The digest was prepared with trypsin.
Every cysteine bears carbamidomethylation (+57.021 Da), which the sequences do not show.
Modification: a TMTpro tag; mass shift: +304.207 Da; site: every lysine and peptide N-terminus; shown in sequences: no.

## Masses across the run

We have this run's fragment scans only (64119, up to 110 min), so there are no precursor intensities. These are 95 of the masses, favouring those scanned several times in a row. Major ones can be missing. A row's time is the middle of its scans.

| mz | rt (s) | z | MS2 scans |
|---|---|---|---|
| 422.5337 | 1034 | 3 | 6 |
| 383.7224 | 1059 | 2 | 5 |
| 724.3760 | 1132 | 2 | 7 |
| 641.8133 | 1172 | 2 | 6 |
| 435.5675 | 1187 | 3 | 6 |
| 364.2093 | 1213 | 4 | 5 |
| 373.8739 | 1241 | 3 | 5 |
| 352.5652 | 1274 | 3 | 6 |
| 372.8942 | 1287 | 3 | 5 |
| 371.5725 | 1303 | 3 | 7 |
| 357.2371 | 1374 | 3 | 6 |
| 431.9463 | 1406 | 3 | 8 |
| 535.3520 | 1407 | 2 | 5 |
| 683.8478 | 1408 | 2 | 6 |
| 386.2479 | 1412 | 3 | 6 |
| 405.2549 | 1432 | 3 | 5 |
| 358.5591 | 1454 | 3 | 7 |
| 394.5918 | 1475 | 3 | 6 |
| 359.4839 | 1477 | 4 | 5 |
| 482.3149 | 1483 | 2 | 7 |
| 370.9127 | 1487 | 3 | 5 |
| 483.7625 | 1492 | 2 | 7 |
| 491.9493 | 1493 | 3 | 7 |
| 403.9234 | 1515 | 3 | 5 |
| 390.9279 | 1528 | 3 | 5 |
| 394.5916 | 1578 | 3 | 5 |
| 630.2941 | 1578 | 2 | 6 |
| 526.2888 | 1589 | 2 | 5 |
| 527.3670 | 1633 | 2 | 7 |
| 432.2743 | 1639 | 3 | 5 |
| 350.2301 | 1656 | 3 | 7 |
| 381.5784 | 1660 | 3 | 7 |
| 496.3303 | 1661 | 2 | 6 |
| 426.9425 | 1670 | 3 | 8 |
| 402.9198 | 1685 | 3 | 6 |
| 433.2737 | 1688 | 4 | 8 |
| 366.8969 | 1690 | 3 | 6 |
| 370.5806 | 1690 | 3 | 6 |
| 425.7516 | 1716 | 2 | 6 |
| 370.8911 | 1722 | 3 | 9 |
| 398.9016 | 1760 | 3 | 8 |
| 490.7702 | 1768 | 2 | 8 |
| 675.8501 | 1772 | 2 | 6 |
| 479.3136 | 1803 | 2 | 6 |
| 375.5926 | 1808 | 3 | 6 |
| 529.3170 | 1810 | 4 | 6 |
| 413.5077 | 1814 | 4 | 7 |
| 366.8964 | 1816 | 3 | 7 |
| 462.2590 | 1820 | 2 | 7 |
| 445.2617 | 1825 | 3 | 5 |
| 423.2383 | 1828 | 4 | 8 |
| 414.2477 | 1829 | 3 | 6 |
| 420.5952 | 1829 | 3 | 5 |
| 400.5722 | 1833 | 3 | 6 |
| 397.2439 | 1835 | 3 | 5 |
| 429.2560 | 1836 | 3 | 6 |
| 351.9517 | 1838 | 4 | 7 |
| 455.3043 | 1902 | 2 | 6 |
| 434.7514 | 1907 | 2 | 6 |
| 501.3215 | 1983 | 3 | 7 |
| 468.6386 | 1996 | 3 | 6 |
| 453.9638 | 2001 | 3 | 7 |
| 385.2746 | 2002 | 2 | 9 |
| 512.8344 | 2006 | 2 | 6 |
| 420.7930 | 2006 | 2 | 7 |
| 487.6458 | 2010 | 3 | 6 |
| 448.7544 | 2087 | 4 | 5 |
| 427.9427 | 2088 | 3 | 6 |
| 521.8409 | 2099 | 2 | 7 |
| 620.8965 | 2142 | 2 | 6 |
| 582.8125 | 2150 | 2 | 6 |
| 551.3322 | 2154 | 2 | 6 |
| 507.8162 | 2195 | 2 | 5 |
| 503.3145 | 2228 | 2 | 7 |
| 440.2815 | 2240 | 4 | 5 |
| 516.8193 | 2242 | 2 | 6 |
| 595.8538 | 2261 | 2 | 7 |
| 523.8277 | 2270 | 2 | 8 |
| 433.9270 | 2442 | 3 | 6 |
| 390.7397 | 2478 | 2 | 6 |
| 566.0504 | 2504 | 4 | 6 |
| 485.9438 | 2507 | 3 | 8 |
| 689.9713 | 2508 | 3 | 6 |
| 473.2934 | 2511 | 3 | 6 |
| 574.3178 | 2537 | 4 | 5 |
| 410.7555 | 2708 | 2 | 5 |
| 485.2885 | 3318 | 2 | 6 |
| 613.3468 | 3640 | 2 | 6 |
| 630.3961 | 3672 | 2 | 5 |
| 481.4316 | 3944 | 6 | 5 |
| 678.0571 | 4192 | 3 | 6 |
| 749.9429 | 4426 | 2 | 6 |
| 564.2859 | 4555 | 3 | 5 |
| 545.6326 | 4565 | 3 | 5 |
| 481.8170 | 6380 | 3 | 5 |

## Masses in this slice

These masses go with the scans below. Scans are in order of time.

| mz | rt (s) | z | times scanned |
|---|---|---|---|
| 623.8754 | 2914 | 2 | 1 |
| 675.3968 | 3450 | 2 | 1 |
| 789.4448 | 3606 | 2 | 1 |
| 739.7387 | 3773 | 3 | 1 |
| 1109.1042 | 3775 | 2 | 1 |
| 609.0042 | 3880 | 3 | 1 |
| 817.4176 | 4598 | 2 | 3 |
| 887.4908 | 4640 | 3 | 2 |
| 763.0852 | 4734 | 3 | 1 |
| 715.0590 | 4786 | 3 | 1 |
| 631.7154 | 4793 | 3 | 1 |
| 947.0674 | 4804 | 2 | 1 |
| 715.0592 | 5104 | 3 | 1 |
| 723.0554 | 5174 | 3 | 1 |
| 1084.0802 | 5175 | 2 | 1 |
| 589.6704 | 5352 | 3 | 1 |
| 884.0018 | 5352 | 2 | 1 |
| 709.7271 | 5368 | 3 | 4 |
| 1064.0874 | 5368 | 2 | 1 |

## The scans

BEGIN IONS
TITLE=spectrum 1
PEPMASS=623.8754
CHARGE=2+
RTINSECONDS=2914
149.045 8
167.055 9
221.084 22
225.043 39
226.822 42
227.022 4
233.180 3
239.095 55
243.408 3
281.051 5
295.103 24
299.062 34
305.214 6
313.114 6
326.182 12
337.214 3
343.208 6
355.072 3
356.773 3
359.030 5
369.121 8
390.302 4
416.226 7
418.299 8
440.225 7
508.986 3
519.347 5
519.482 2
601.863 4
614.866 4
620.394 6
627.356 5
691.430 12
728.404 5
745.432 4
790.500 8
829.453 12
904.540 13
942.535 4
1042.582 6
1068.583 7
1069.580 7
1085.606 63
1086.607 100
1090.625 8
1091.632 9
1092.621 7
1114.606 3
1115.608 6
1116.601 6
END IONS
Ion assignments:
ion	m/z
y3+ +PAR	343.208
y6+ +AVN	627.356
y7+ +T	728.404
y8+ +T	829.453
b1+ +L	418.299
b2+ +T	519.347
b3+ +T	620.394
b4+ +A	691.430
b5+ +V	790.500
b6+ +N	904.540
y3-NH3+	326.182
y4-NH3+	440.225
a1+	390.302
precursor-H2O++	614.866
tag ion	305.214
Hits: {"LTTAVNPAR": "99%"}

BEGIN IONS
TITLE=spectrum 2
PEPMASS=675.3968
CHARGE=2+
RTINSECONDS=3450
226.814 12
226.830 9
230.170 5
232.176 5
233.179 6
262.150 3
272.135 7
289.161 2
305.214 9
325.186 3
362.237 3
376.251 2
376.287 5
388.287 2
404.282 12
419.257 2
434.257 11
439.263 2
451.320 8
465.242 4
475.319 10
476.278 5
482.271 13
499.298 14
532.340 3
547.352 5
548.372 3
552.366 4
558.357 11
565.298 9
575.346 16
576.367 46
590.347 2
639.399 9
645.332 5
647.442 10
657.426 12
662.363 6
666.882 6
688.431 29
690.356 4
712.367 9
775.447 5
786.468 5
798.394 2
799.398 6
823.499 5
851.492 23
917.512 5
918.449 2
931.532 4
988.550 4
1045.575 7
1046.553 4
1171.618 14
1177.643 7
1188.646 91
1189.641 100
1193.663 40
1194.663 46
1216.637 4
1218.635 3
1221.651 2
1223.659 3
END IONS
Ion assignments:
ion	m/z
y2+ +NR	289.161
y4+ +PI	499.298
y5+ +Y	662.363
y6+ +L	775.447
y8+ +GV	931.532
y9+ +G	988.550
b1+ +G	362.237
b2+ +G	419.257
b3+ +G	476.278
b4+ +V	575.346
b5+ +L	688.431
b6+ +Y	851.492
y2-NH3+	272.135
y4-NH3+	482.271
y5-NH3+	645.332
a4+	547.352
a6+	823.499
precursor-NH3++	666.882
internal PIN	325.186
tag ion	305.214
Hits: {"GGGVLYPINR": "99%"}

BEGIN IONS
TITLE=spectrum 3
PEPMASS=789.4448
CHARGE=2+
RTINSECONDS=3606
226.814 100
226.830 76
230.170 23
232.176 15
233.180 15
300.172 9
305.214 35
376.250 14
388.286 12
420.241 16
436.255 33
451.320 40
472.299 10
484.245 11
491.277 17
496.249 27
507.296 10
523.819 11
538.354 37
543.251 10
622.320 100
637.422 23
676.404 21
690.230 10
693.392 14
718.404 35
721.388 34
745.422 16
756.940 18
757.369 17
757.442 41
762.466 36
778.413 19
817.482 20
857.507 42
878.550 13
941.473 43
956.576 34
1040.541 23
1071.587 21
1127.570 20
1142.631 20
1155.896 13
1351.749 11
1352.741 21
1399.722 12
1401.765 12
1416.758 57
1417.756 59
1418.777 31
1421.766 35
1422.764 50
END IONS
Ion assignments:
ion	m/z
y1+ +K	451.320
y2+ +S	538.354
y3+ +V	637.422
y5+ +GY	857.507
y6+ +V	956.576
y8+ +AD	1142.631
b1+ +M	436.255
b2+ +A	507.296
b3+ +D	622.320
b4+ +V	721.388
b5+ +G	778.413
b6+ +Y	941.473
b7+ +V	1040.541
b8+ +S	1127.570
a4+	693.392
tag ion	305.214
Hits: {"MADVGYVSK": "99%"}

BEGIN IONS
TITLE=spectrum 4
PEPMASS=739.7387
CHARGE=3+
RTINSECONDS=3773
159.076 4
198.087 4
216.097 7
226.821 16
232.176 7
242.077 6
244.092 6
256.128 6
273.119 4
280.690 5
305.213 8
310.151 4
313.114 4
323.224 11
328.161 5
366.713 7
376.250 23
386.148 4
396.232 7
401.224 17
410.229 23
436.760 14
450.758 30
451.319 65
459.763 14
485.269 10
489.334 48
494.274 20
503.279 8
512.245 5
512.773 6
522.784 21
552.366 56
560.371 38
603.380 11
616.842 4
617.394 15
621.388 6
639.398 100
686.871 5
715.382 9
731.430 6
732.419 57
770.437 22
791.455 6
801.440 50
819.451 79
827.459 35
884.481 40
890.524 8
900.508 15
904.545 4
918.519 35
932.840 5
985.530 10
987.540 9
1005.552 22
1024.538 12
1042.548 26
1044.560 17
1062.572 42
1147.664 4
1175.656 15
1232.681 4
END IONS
Ion assignments:
ion	m/z
y1+ +K	451.319
y2+ +T	552.366
y3+ +S	639.398
y4+ +M	770.437
y5+ +G	827.459
y6+ +G	884.481
y7+ +T	985.530
y8+ +G	1042.548
b1+ +A	376.250
b2+ +I	489.334
b3+ +A	560.371
b4+ +G	617.394
b5+ +D	732.419
b6+ +S	819.451
b7+ +V	918.519
b8+ +S	1005.552
b9+ +G	1062.572
b10+ +L	1175.656
b11+ +G	1232.681
y3-H2O+	621.388
y8-H2O+	1024.538
y8-H2O++	512.773
b6-H2O+	801.440
b7-H2O+	900.508
b8-H2O+	987.540
b9-H2O+	1044.560
a6+	791.455
a7+	890.524
a10+	1147.664
internal GT	159.076
internal GTG-H2O	198.087
internal GTG	216.097
internal AGD	244.092
internal GTGG	273.119
tag ion	305.213
Hits: {"AIAGDSVSGLGTGGMSTK": "99%"}

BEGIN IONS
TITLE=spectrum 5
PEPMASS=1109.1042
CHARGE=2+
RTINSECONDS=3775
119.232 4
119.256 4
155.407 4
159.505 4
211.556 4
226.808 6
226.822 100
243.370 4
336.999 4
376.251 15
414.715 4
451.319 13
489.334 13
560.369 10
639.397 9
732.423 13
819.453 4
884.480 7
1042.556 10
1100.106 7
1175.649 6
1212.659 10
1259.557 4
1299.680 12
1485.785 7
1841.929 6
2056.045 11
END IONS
The same neutral mass as scan 4, at another charge and at about the same time. The peaks in common include that scan's b3+, b5+, b6+, b10+, y1+, y3+, y6+ and y8+.
Ion assignments:
ion	m/z
y1+ +K	451.319
y3+ +ST	639.397
y6+ +GGM	884.480
y8+ +GT	1042.556
y10+ +GL	1212.659
y11+ +S	1299.680
y13+ +SV	1485.785
y17+	1841.929
b1+ +A	376.251
b2+ +I	489.334
b3+ +A	560.369
b5+ +GD	732.423
b6+ +S	819.453
b10+	1175.649
precursor-H2O++	1100.106
Hits: {"AIAGDSVSGLGTGGMSTK": "99%"}

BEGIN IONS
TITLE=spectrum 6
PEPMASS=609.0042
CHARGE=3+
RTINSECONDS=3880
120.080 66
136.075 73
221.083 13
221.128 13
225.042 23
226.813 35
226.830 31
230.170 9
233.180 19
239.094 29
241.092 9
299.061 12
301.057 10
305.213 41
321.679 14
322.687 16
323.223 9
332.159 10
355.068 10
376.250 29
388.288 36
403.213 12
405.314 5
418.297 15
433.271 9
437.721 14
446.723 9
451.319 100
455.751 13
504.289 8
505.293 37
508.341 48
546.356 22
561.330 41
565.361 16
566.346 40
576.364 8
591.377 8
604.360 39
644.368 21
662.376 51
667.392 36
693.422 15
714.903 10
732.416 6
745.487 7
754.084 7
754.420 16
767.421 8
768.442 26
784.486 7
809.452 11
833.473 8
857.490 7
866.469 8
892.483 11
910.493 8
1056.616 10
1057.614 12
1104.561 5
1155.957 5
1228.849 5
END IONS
Ion assignments:
ion	m/z
y1+ +K	451.319
y2+ +D	566.346
y3+ +T	667.392
y4+ +T	768.442
b1+ +A	376.250
b2+ +G	433.271
b3+ +Q	561.330
b4+ +T	662.376
b5+ +F	809.452
b6+ +T	910.493
b4-H2O+	644.368
b6-H2O+	892.483
imm. F	120.080
tag ion	305.213
Hits: {"AGQTFTFTTDK": "99%"}

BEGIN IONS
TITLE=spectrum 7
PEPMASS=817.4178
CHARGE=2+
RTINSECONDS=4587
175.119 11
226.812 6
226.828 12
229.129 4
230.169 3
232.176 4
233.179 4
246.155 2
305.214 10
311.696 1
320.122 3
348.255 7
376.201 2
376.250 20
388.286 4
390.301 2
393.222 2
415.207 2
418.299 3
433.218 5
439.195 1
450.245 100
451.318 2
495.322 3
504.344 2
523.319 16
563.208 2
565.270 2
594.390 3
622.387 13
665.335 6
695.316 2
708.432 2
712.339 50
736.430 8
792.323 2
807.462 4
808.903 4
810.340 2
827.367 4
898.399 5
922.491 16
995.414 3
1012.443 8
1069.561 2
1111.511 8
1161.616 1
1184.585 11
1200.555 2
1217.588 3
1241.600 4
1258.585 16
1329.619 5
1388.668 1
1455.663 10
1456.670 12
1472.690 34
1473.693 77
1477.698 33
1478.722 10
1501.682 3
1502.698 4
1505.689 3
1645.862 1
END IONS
Ion assignments:
ion	m/z
y1+ +R	175.119
y2+ +A	246.155
y3+ +F	393.222
y4+ +G	450.245
y5+ +D	565.270
y6+ +F	712.339
y7+ +D	827.367
y8+ +A	898.399
y9+ +N	1012.443
y10+ +V	1111.511
y11+ +F	1258.585
b1+ +A	376.250
b2+ +F	523.319
b3+ +V	622.387
b4+ +N	736.430
b5+ +A	807.462
b6+ +D	922.491
b7+ +F	1069.561
b8+ +D	1184.585
b9+ +G	1241.600
b10+ +F	1388.668
y2-NH3+	229.129
y3-NH3+	376.201
y4-NH3+	433.218
y6-NH3+	695.316
y7-NH3+	810.340
y9-NH3+	995.414
a1+	348.255
a2+	495.322
a3+	594.390
a4+	708.432
precursor-NH3++	808.903
internal FDG	320.122
tag ion	305.214
Hits: {"AFVNADFDGFAR": "99%"}

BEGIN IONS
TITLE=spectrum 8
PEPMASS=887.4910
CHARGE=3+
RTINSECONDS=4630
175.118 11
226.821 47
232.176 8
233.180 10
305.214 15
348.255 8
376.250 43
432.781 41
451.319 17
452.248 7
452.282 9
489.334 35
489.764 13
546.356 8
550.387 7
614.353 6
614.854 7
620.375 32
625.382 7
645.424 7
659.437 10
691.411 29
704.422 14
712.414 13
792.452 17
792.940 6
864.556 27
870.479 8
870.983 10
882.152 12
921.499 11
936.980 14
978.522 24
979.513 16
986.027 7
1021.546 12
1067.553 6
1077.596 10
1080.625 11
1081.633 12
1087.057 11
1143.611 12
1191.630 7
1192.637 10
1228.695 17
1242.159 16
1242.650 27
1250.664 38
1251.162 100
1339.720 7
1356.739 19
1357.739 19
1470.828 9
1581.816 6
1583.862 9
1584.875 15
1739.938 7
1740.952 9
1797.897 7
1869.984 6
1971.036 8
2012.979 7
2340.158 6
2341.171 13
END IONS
Ion assignments:
ion	m/z
y1+ +R	175.118
y5+	864.556
y5++	432.781
y7+ +TD	1080.625
y8++ +F	614.353
y9+ +E	1356.739
y11+ +NI	1583.862
y13++ +GV	870.479
b1+ +A	376.250
b2+ +L	489.334
b3+ +M	620.375
b4+ +A	691.411
b5+ +T	792.452
b6+ +E	921.499
b7+ +G	978.522
b8+ +V	1077.596
b9+ +N	1191.630
y9-NH3+	1339.720
a1+	348.255
tag ion	305.214
y8++ M+1	614.854
y13++ M+1	870.983
y7+ M+1	1081.633
b9+ M+1	1192.637
y9+ M+1	1357.739
y11+ M+1	1584.875
Hits: {"ALMATEGVNIEFTDSGIKR": "99%"}

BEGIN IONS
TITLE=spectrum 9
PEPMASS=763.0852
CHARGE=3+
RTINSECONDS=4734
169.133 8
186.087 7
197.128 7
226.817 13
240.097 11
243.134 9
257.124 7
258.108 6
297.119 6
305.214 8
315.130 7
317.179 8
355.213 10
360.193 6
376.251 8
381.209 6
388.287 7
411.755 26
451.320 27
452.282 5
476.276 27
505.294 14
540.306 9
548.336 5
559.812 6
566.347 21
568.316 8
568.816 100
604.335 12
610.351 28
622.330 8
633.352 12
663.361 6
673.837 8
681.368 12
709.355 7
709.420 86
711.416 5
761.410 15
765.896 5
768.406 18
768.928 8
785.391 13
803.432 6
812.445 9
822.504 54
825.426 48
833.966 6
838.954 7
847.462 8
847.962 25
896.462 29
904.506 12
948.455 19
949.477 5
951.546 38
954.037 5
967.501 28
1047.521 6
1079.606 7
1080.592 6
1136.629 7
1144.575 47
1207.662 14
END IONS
Ion assignments:
ion	m/z
y1+ +K	451.320
y2+ +D	566.347
y3+ +D	681.368
y4+ +S	768.406
y5+ +G	825.426
y6+ +A	896.462
y7+ +A	967.501
y8+ +I	1080.592
b1+ +F	452.282
b3+ +SA	610.351
b4+ +V	709.420
b5+ +L	822.504
b6+ +E	951.546
b7+ +Q	1079.606
b8+ +G	1136.629
b9+ +A	1207.662
y2-H2O+	548.336
y3-H2O+	663.361
internal QG	186.087
internal EQ-H2O	240.097
internal LE	243.134
internal QGA	257.124
internal EQ	258.108
internal EQG-H2O	297.119
internal EQG	315.130
tag ion	305.214
Hits: {"FSAVLEQGAIAAGSDDK": "99%"}
Likely also present: AEQQLDKDSAIVPVYYYVNAR (4+, m/z 763.42): b2+ 505.294, y5+ 622.330, b3+ 633.352, b4+ 761.410, y6+ 785.391, y7+ 948.455, y8+ 1047.521, y9+ 1144.575

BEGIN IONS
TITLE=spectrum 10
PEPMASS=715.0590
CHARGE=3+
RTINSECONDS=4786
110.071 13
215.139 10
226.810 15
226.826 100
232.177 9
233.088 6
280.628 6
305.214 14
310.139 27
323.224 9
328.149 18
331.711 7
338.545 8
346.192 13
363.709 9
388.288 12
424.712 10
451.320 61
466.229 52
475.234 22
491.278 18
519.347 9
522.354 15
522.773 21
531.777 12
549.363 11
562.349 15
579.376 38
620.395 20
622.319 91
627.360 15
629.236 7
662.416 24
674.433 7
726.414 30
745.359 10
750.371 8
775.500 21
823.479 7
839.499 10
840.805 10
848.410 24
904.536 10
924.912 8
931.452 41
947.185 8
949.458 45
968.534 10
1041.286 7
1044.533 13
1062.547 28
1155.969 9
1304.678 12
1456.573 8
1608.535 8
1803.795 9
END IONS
Ion assignments:
ion	m/z
y1+ +K	451.320
y2+ +Q	579.376
y3+ +M[+15.9949]	726.414
y3++	363.709
y4+ +I	839.499
y5+ +E	968.534
b2+ +GE	491.278
b3+ +M	622.319
b5+ +PE	848.410
b6+ +T	949.458
b7+ +L	1062.547
b9+ +LE	1304.678
y2-NH3+	562.349
y3-CH4SO+	662.416
y3-CH4SO++	331.711
y4-CH4SO+	775.500
y5-CH4SO+	904.536
b6-H2O+	931.452
b7-H2O+	1044.533
internal TL	215.139
internal PET-H2O	310.139
internal PET	328.149
tag ion	305.214
Hits: {"GEMPETLLEIM[+15.9949]QK": "99%"}

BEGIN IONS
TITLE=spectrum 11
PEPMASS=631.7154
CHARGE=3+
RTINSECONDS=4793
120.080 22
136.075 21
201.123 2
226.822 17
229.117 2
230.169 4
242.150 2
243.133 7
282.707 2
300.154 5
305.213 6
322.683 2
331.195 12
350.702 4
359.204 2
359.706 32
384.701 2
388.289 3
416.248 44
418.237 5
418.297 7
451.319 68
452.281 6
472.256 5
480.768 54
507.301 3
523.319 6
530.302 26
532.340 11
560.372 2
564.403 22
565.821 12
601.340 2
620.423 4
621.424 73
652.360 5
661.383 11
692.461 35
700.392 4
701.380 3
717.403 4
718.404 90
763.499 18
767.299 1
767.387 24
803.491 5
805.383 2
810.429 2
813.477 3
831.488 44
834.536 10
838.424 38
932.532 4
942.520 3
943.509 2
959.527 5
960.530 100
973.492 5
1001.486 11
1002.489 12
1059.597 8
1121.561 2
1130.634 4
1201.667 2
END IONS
Ion assignments:
ion	m/z
y1+ +K	451.319
y2+ +L	564.403
y2++	282.707
y3+ +G	621.424
y4+ +A	692.461
y5+ +A	763.499
y6+ +A	834.536
b1+ +L	418.297
b2+ +N	532.340
b3+ +E	661.383
b4+ +G	718.404
b5+ +L	831.488
b6+ +E	960.530
b7+ +V	1059.597
b8+ +A	1130.634
b9+ +A	1201.667
b4-H2O+	700.392
b4-NH3+	701.380
b5-H2O+	813.477
b6-H2O+	942.520
b6-NH3+	943.509
a5+	803.491
a6+	932.532
internal EV-CO	201.123
internal EV	229.117
internal VAA	242.150
internal LE	243.133
internal EGL	300.154
tag ion	305.213
Hits: {"LNEGLEVAAAGLK": "99%"}

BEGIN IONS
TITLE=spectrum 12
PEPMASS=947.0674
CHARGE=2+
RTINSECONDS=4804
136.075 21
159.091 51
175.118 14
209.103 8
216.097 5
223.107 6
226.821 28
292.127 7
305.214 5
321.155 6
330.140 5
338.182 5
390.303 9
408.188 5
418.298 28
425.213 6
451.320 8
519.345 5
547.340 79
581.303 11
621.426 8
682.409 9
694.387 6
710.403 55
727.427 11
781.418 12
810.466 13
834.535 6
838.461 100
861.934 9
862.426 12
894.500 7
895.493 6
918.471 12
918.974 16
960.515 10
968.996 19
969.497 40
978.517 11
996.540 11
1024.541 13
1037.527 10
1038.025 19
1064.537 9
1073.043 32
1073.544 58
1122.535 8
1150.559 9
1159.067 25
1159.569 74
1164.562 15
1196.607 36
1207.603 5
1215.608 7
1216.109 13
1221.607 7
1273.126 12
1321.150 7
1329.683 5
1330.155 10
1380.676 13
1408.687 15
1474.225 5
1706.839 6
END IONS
The same neutral mass as scan 11, at another charge and at about the same time. The peaks in common include scan 11's b1+, y1+, y3+ and y6+.
Ion assignments:
ion	m/z
y1+ +K	451.320
y3+ +GL	621.426
y6+ +AAA	834.535
b1+ +L	418.298
a1+	390.303
tag ion	305.214
Hits: {"LNEGLEVAAAGLK": "85%", "other": "15%"}
Likely also present: LEYQWTNNIGDAHTIGTRPDNGMLSLGVSYR (4+, m/z 946.48): y1+ 175.118, y2+ 338.182, y3+ 425.213, b2+ 547.340, y5+ 581.303, y6+ 694.387, b3+ 710.403, y7+ 781.418, b4+ 838.461, y8+ 894.500, b5+ 1024.541, y11+ 1196.607, y13+ 1408.687

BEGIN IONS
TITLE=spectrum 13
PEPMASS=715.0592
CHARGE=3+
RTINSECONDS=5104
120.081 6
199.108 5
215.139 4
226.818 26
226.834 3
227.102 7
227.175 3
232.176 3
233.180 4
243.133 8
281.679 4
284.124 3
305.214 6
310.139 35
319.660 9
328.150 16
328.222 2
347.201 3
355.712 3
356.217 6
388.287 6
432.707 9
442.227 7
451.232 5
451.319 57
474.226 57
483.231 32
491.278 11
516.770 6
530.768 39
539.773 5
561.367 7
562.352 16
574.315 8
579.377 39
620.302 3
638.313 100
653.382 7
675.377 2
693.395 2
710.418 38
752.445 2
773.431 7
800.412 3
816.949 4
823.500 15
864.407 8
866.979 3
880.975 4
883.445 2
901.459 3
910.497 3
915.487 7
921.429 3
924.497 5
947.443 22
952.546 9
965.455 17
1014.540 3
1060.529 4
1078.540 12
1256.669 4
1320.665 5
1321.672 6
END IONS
The same precursor as scan 10, but 5 min later. A modification may sit on another residue here, which would move the fragments between the two sites. The peaks in common include that scan's b2+, y1+ and y2+.
Ion assignments:
ion	m/z
y1+ +K	451.319
y2+ +Q	579.377
y3+ +M	710.418
y3++	355.712
y4+ +I	823.500
y5+ +E	952.546
b2+ +GE	491.278
b3+ +M[+15.9949]	638.313
b5+ +PE	864.407
b6+ +T	965.455
b7+ +L	1078.540
b9+ +LE	1320.665
y2-H2O+	561.367
y2-NH3+	562.352
y2-NH3++	281.679
y3-NH3+	693.395
y3-NH3++	347.201
b3-CH4SO+	574.315
b3-H2O+	620.302
b5-CH4SO+	800.412
b6-CH4SO+	901.459
b6-H2O+	947.443
b7-CH4SO+	1014.540
b7-H2O+	1060.529
b9-CH4SO+	1256.669
internal PE-CO	199.108
internal TL	215.139
internal PE	227.102
internal LL	227.175
internal LE	243.133
internal PET-H2O	310.139
internal PET	328.150
internal TLL	328.222
internal LLE	356.217
tag ion	305.214
b9+ M+1	1321.672
Hits: {"GEM[+15.9949]PETLLEIMQK": "99%"}

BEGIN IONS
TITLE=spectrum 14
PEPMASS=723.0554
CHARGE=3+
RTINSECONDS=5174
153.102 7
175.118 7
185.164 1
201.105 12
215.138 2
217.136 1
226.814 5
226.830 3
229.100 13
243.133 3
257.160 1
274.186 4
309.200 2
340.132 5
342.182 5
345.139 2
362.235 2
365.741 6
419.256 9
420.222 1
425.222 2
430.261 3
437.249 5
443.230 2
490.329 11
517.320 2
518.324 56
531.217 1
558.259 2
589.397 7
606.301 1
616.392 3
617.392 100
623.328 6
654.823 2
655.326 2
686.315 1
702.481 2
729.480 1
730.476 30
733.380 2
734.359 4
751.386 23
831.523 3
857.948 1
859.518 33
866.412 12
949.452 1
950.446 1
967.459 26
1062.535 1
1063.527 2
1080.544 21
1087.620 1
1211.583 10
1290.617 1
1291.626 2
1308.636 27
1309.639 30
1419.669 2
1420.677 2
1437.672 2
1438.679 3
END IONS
Ion assignments:
ion	m/z
y1+ +R	175.118
y2+ +V	274.186
y3+ +Y	437.249
y4+ +W	623.328
y5+ +Q	751.386
y6+ +D	866.412
y7+ +T	967.459
y8+ +L	1080.544
y9+ +M	1211.583
y9++	606.301
y10+ +P	1308.636
y10++	654.823
y11+ +E	1437.672
b1+ +G	362.235
b2+ +G	419.256
b3+ +V	518.324
b4+ +V	617.392
b5+ +I	730.476
b6+ +E	859.518
b8+ +PM	1087.620
y2-NH3+	257.160
y3-NH3+	420.222
y5-NH3+	734.359
y7-H2O+	949.452
y8-H2O+	1062.535
y8-NH3+	1063.527
y10-H2O+	1290.617
y11-H2O+	1419.669
a3+	490.329
a4+	589.397
a5+	702.481
a6+	831.523
internal PM-CO	201.105
internal LT	215.138
internal PM	229.100
internal IE	243.133
internal PML	342.182
internal TDQ	345.139
internal PMLT	443.230
internal TDQW	531.217
internal PMLTD	558.259
internal PMLTDQ	686.315
y10++ M+1	655.326
y10+ M+1	1309.639
y11-H2O+ M+1	1420.677
y11+ M+1	1438.679
Hits: {"GGVVIEPMLTDQWYVR": "99%"}

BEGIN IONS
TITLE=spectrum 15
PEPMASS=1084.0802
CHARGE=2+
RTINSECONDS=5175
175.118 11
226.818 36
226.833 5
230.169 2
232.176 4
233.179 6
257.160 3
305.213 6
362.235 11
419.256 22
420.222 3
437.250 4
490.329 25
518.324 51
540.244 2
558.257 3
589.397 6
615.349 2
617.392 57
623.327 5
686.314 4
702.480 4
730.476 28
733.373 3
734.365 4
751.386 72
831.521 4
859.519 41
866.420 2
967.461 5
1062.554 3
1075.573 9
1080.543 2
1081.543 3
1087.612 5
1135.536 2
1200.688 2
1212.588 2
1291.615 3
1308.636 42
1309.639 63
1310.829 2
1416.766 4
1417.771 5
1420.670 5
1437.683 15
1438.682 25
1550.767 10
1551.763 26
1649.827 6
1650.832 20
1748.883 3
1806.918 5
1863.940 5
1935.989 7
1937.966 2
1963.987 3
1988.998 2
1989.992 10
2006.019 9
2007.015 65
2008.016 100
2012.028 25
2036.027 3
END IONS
Same neutral mass as scan 14, in a different charge state and at about the same time. Recurring here: that scan's y3+, y4+, y5+, y6+, y7+, y8+, y10+ and y11+.
Ion assignments:
ion	m/z
y1+ +R	175.118
y3+ +YV	437.250
y4+ +W	623.327
y5+ +Q	751.386
y6+ +D	866.420
y7+ +T	967.461
y8+ +L	1080.543
y10+ +PM	1308.636
y11+ +E	1437.683
y12+ +I	1550.767
y13+ +V	1649.827
y14+ +V	1748.883
b1+ +G	362.235
b2+ +G	419.256
b3+ +V	518.324
b4+ +V	617.392
b5+ +I	730.476
b6+ +E	859.519
b8+ +PM	1087.612
b9+ +L	1200.688
b11+ +TD	1416.766
y2-NH3+	257.160
y3-NH3+	420.222
y5-NH3+	734.365
y10-NH3+	1291.615
a3+	490.329
a4+	589.397
a5+	702.480
a6+	831.521
precursor-NH3++	1075.573
internal PMLTD	558.257
internal PMLTDQ	686.314
tag ion	305.213
y8+ M+1	1081.543
y10+ M+1	1309.639
b11+ M+1	1417.771
y11+ M+1	1438.682
Hits: {"GGVVIEPMLTDQWYVR": "99%"}

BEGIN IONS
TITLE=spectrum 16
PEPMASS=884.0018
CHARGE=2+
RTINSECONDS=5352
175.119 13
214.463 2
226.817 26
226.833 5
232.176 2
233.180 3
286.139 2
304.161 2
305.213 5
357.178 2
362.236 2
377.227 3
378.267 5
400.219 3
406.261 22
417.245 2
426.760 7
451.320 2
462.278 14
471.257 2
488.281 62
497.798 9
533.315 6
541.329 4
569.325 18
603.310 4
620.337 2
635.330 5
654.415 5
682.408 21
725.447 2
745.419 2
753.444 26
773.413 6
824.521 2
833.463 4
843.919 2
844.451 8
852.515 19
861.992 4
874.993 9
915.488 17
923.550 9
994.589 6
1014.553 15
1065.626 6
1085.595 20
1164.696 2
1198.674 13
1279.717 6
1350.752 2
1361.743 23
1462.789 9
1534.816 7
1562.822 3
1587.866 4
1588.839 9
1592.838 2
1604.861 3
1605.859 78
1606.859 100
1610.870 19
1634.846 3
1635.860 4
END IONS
Ion assignments:
ion	m/z
y1+ +R	175.119
y2+ +E	304.161
y3+ +L	417.245
y4+ +A	488.281
y5+ +D	603.310
y7+ +AV	773.413
y8+ +A	844.451
y9+ +A	915.488
y10+ +V	1014.553
y11+ +A	1085.595
y12+ +L	1198.674
y13+ +Y	1361.743
b1+ +T	406.261
b2+ +Y	569.325
b3+ +L	682.408
b4+ +A	753.444
b5+ +V	852.515
b6+ +A	923.550
b7+ +A	994.589
b8+ +A	1065.626
b9+ +V	1164.696
b10+ +D	1279.717
b11+ +A	1350.752
y3-NH3+	400.219
y4-NH3+	471.257
a1+	378.267
a2+	541.329
a3+	654.415
a4+	725.447
a5+	824.521
precursor-H2O++	874.993
internal AVD	286.139
internal AAVD	357.178
tag ion	305.213
Hits: {"TYLAVAAAVDALER": "99%"}

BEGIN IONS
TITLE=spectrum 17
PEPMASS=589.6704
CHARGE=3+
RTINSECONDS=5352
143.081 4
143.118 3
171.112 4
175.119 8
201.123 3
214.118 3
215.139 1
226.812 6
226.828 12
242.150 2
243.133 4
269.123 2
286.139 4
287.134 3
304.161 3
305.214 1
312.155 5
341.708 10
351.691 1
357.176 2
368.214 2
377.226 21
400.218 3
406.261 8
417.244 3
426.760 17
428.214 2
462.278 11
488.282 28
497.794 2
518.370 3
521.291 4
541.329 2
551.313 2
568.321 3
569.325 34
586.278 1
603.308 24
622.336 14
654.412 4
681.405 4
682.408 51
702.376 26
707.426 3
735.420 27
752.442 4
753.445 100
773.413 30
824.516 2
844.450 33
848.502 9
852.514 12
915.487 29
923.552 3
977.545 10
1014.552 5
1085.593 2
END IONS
Same neutral mass as scan 16, at another charge and at about the same time. Recurring here: that scan's y3+, y4+, y5+, y7+, y8+, y9+, y10+ and y11+.
Ion assignments:
ion	m/z
y1+ +R	175.119
y2+ +E	304.161
y3+ +L	417.244
y4+ +A	488.282
y5+ +D	603.308
y6+ +V	702.376
y6++	351.691
y7+ +A	773.413
y8+ +A	844.450
y9+ +A	915.487
y10+ +V	1014.552
y11+ +A	1085.593
b1+ +T	406.261
b2+ +Y	569.325
b3+ +L	682.408
b4+ +A	753.445
b5+ +V	852.514
b6+ +A	923.552
y2-NH3+	287.134
y3-NH3+	400.218
y5-NH3+	586.278
b2-H2O+	551.313
a2+	541.329
a3+	654.412
a5+	824.516
internal AA	143.081
internal AV-CO	143.118
internal AV	171.112
internal AAA	214.118
internal LE-CO	215.139
internal AVA	242.150
internal LE	243.133
internal AVD	286.139
internal AAVD	357.176
tag ion	305.214
Hits: {"TYLAVAAAVDALER": "99%"}

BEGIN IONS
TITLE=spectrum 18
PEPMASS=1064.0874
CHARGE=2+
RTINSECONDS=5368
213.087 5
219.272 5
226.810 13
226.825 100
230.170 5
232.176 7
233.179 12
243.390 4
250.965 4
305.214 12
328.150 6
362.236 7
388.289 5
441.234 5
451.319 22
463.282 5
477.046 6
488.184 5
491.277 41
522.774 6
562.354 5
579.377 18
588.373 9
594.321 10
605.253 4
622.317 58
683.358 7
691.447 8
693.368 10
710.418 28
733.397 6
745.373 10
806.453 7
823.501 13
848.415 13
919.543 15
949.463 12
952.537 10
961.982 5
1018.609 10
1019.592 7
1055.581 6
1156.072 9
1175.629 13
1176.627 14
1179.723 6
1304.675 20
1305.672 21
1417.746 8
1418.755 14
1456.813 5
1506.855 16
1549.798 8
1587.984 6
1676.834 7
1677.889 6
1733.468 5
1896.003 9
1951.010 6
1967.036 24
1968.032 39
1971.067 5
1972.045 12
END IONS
Relative to scan 10, the neutral mass is about 15.99 Da lighter. Recurring here: scan 10's b2+, b3+, b5+, b6+, b9+, y1+ and y2+. Moved by the same mass: scan 10's y3+ to 710.418, y4+ to 823.501, y5+ to 952.537.
Ion assignments:
ion	m/z
y1+ +K	451.319
y2+ +Q	579.377
y3+ +M	710.418
y4+ +I	823.501
y5+ +E	952.537
b1+ +G	362.236
b2+ +E	491.277
b3+ +M	622.317
b5+ +PE	848.415
b6+ +T	949.463
b8+ +LL	1175.629
b9+ +E	1304.675
b10+ +I	1417.746
b12+ +MQ	1676.834
y2-NH3+	562.354
a2+	463.282
a3+	594.321
precursor-NH3++	1055.581
internal PET	328.150
internal PETL	441.234
internal PETLLE	683.358
tag ion	305.214
b8+ M+1	1176.627
b9+ M+1	1305.672
b10+ M+1	1418.755
Hits: {"GEMPETLLEIMQK": "99%"}

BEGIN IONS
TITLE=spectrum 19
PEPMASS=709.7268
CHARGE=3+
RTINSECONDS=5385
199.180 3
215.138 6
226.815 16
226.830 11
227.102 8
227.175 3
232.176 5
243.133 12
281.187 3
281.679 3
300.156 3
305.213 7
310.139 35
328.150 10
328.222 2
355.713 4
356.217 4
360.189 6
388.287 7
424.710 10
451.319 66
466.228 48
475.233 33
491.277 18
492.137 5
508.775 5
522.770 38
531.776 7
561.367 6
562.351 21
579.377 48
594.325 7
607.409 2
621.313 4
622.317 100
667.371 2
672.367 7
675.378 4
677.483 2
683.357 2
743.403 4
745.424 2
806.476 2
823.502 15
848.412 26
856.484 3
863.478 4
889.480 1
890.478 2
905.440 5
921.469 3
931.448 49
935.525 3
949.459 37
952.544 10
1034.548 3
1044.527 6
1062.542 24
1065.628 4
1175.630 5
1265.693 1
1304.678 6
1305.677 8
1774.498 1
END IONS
Same neutral mass as scan 18, at another charge and at about the same time. Recurring here: that scan's b5+, b6+, b8+, b9+, y1+, y2+, y4+ and y5+.
Ion assignments:
ion	m/z
y1+ +K	451.319
y2+ +Q	579.377
y3++ +M	355.713
y4+ +I	823.502
y5+ +E	952.544
y6+ +L	1065.628
b2+ +GE	491.277
b3+ +M	622.317
b5+ +PE	848.412
b6+ +T	949.459
b7+ +L	1062.542
b8+ +L	1175.630
b9+ +E	1304.678
y2-H2O+	561.367
y2-NH3+	562.351
y2-NH3++	281.679
y4-NH3+	806.476
y5-NH3+	935.525
b6-H2O+	931.448
b7-H2O+	1044.527
a3+	594.325
a6+	921.469
a7+	1034.548
internal LL-CO	199.180
internal TL	215.138
internal PE	227.102
internal LL	227.175
internal LE	243.133
internal PET-H2O	310.139
internal PET	328.150
internal TLL	328.222
internal LLE	356.217
internal PETLLE	683.357
tag ion	305.213
b9+ M+1	1305.677
Hits: {"GEMPETLLEIMQK": "99%"}

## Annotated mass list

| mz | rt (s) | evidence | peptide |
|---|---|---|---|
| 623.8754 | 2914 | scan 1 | LTTAVNPAR |
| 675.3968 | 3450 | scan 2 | GGGVLYPINR |
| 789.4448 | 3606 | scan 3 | MADVGYVSK |
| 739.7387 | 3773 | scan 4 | AIAGDSVSGLGTGGMSTK |
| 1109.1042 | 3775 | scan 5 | AIAGDSVSGLGTGGMSTK |
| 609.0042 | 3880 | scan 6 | AGQTFTFTTDK |
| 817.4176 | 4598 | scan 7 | AFVNADFDGFAR |
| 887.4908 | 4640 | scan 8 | ALMATEGVNIEFTDSGIKR |
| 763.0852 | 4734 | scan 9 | FSAVLEQGAIAAGSDDK |
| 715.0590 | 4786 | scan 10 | GEMPETLLEIM[+15.9949]QK |
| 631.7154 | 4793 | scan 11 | LNEGLEVAAAGLK |
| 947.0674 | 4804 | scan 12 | LNEGLEVAAAGLK |
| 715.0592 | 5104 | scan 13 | GEM[+15.9949]PETLLEIMQK |
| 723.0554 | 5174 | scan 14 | GGVVIEPMLTDQWYVR |
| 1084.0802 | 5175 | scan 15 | GGVVIEPMLTDQWYVR |
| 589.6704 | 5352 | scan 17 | TYLAVAAAVDALER |
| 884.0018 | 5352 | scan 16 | TYLAVAAAVDALER |
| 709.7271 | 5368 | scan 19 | GEMPETLLEIMQK |
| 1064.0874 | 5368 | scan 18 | GEMPETLLEIMQK |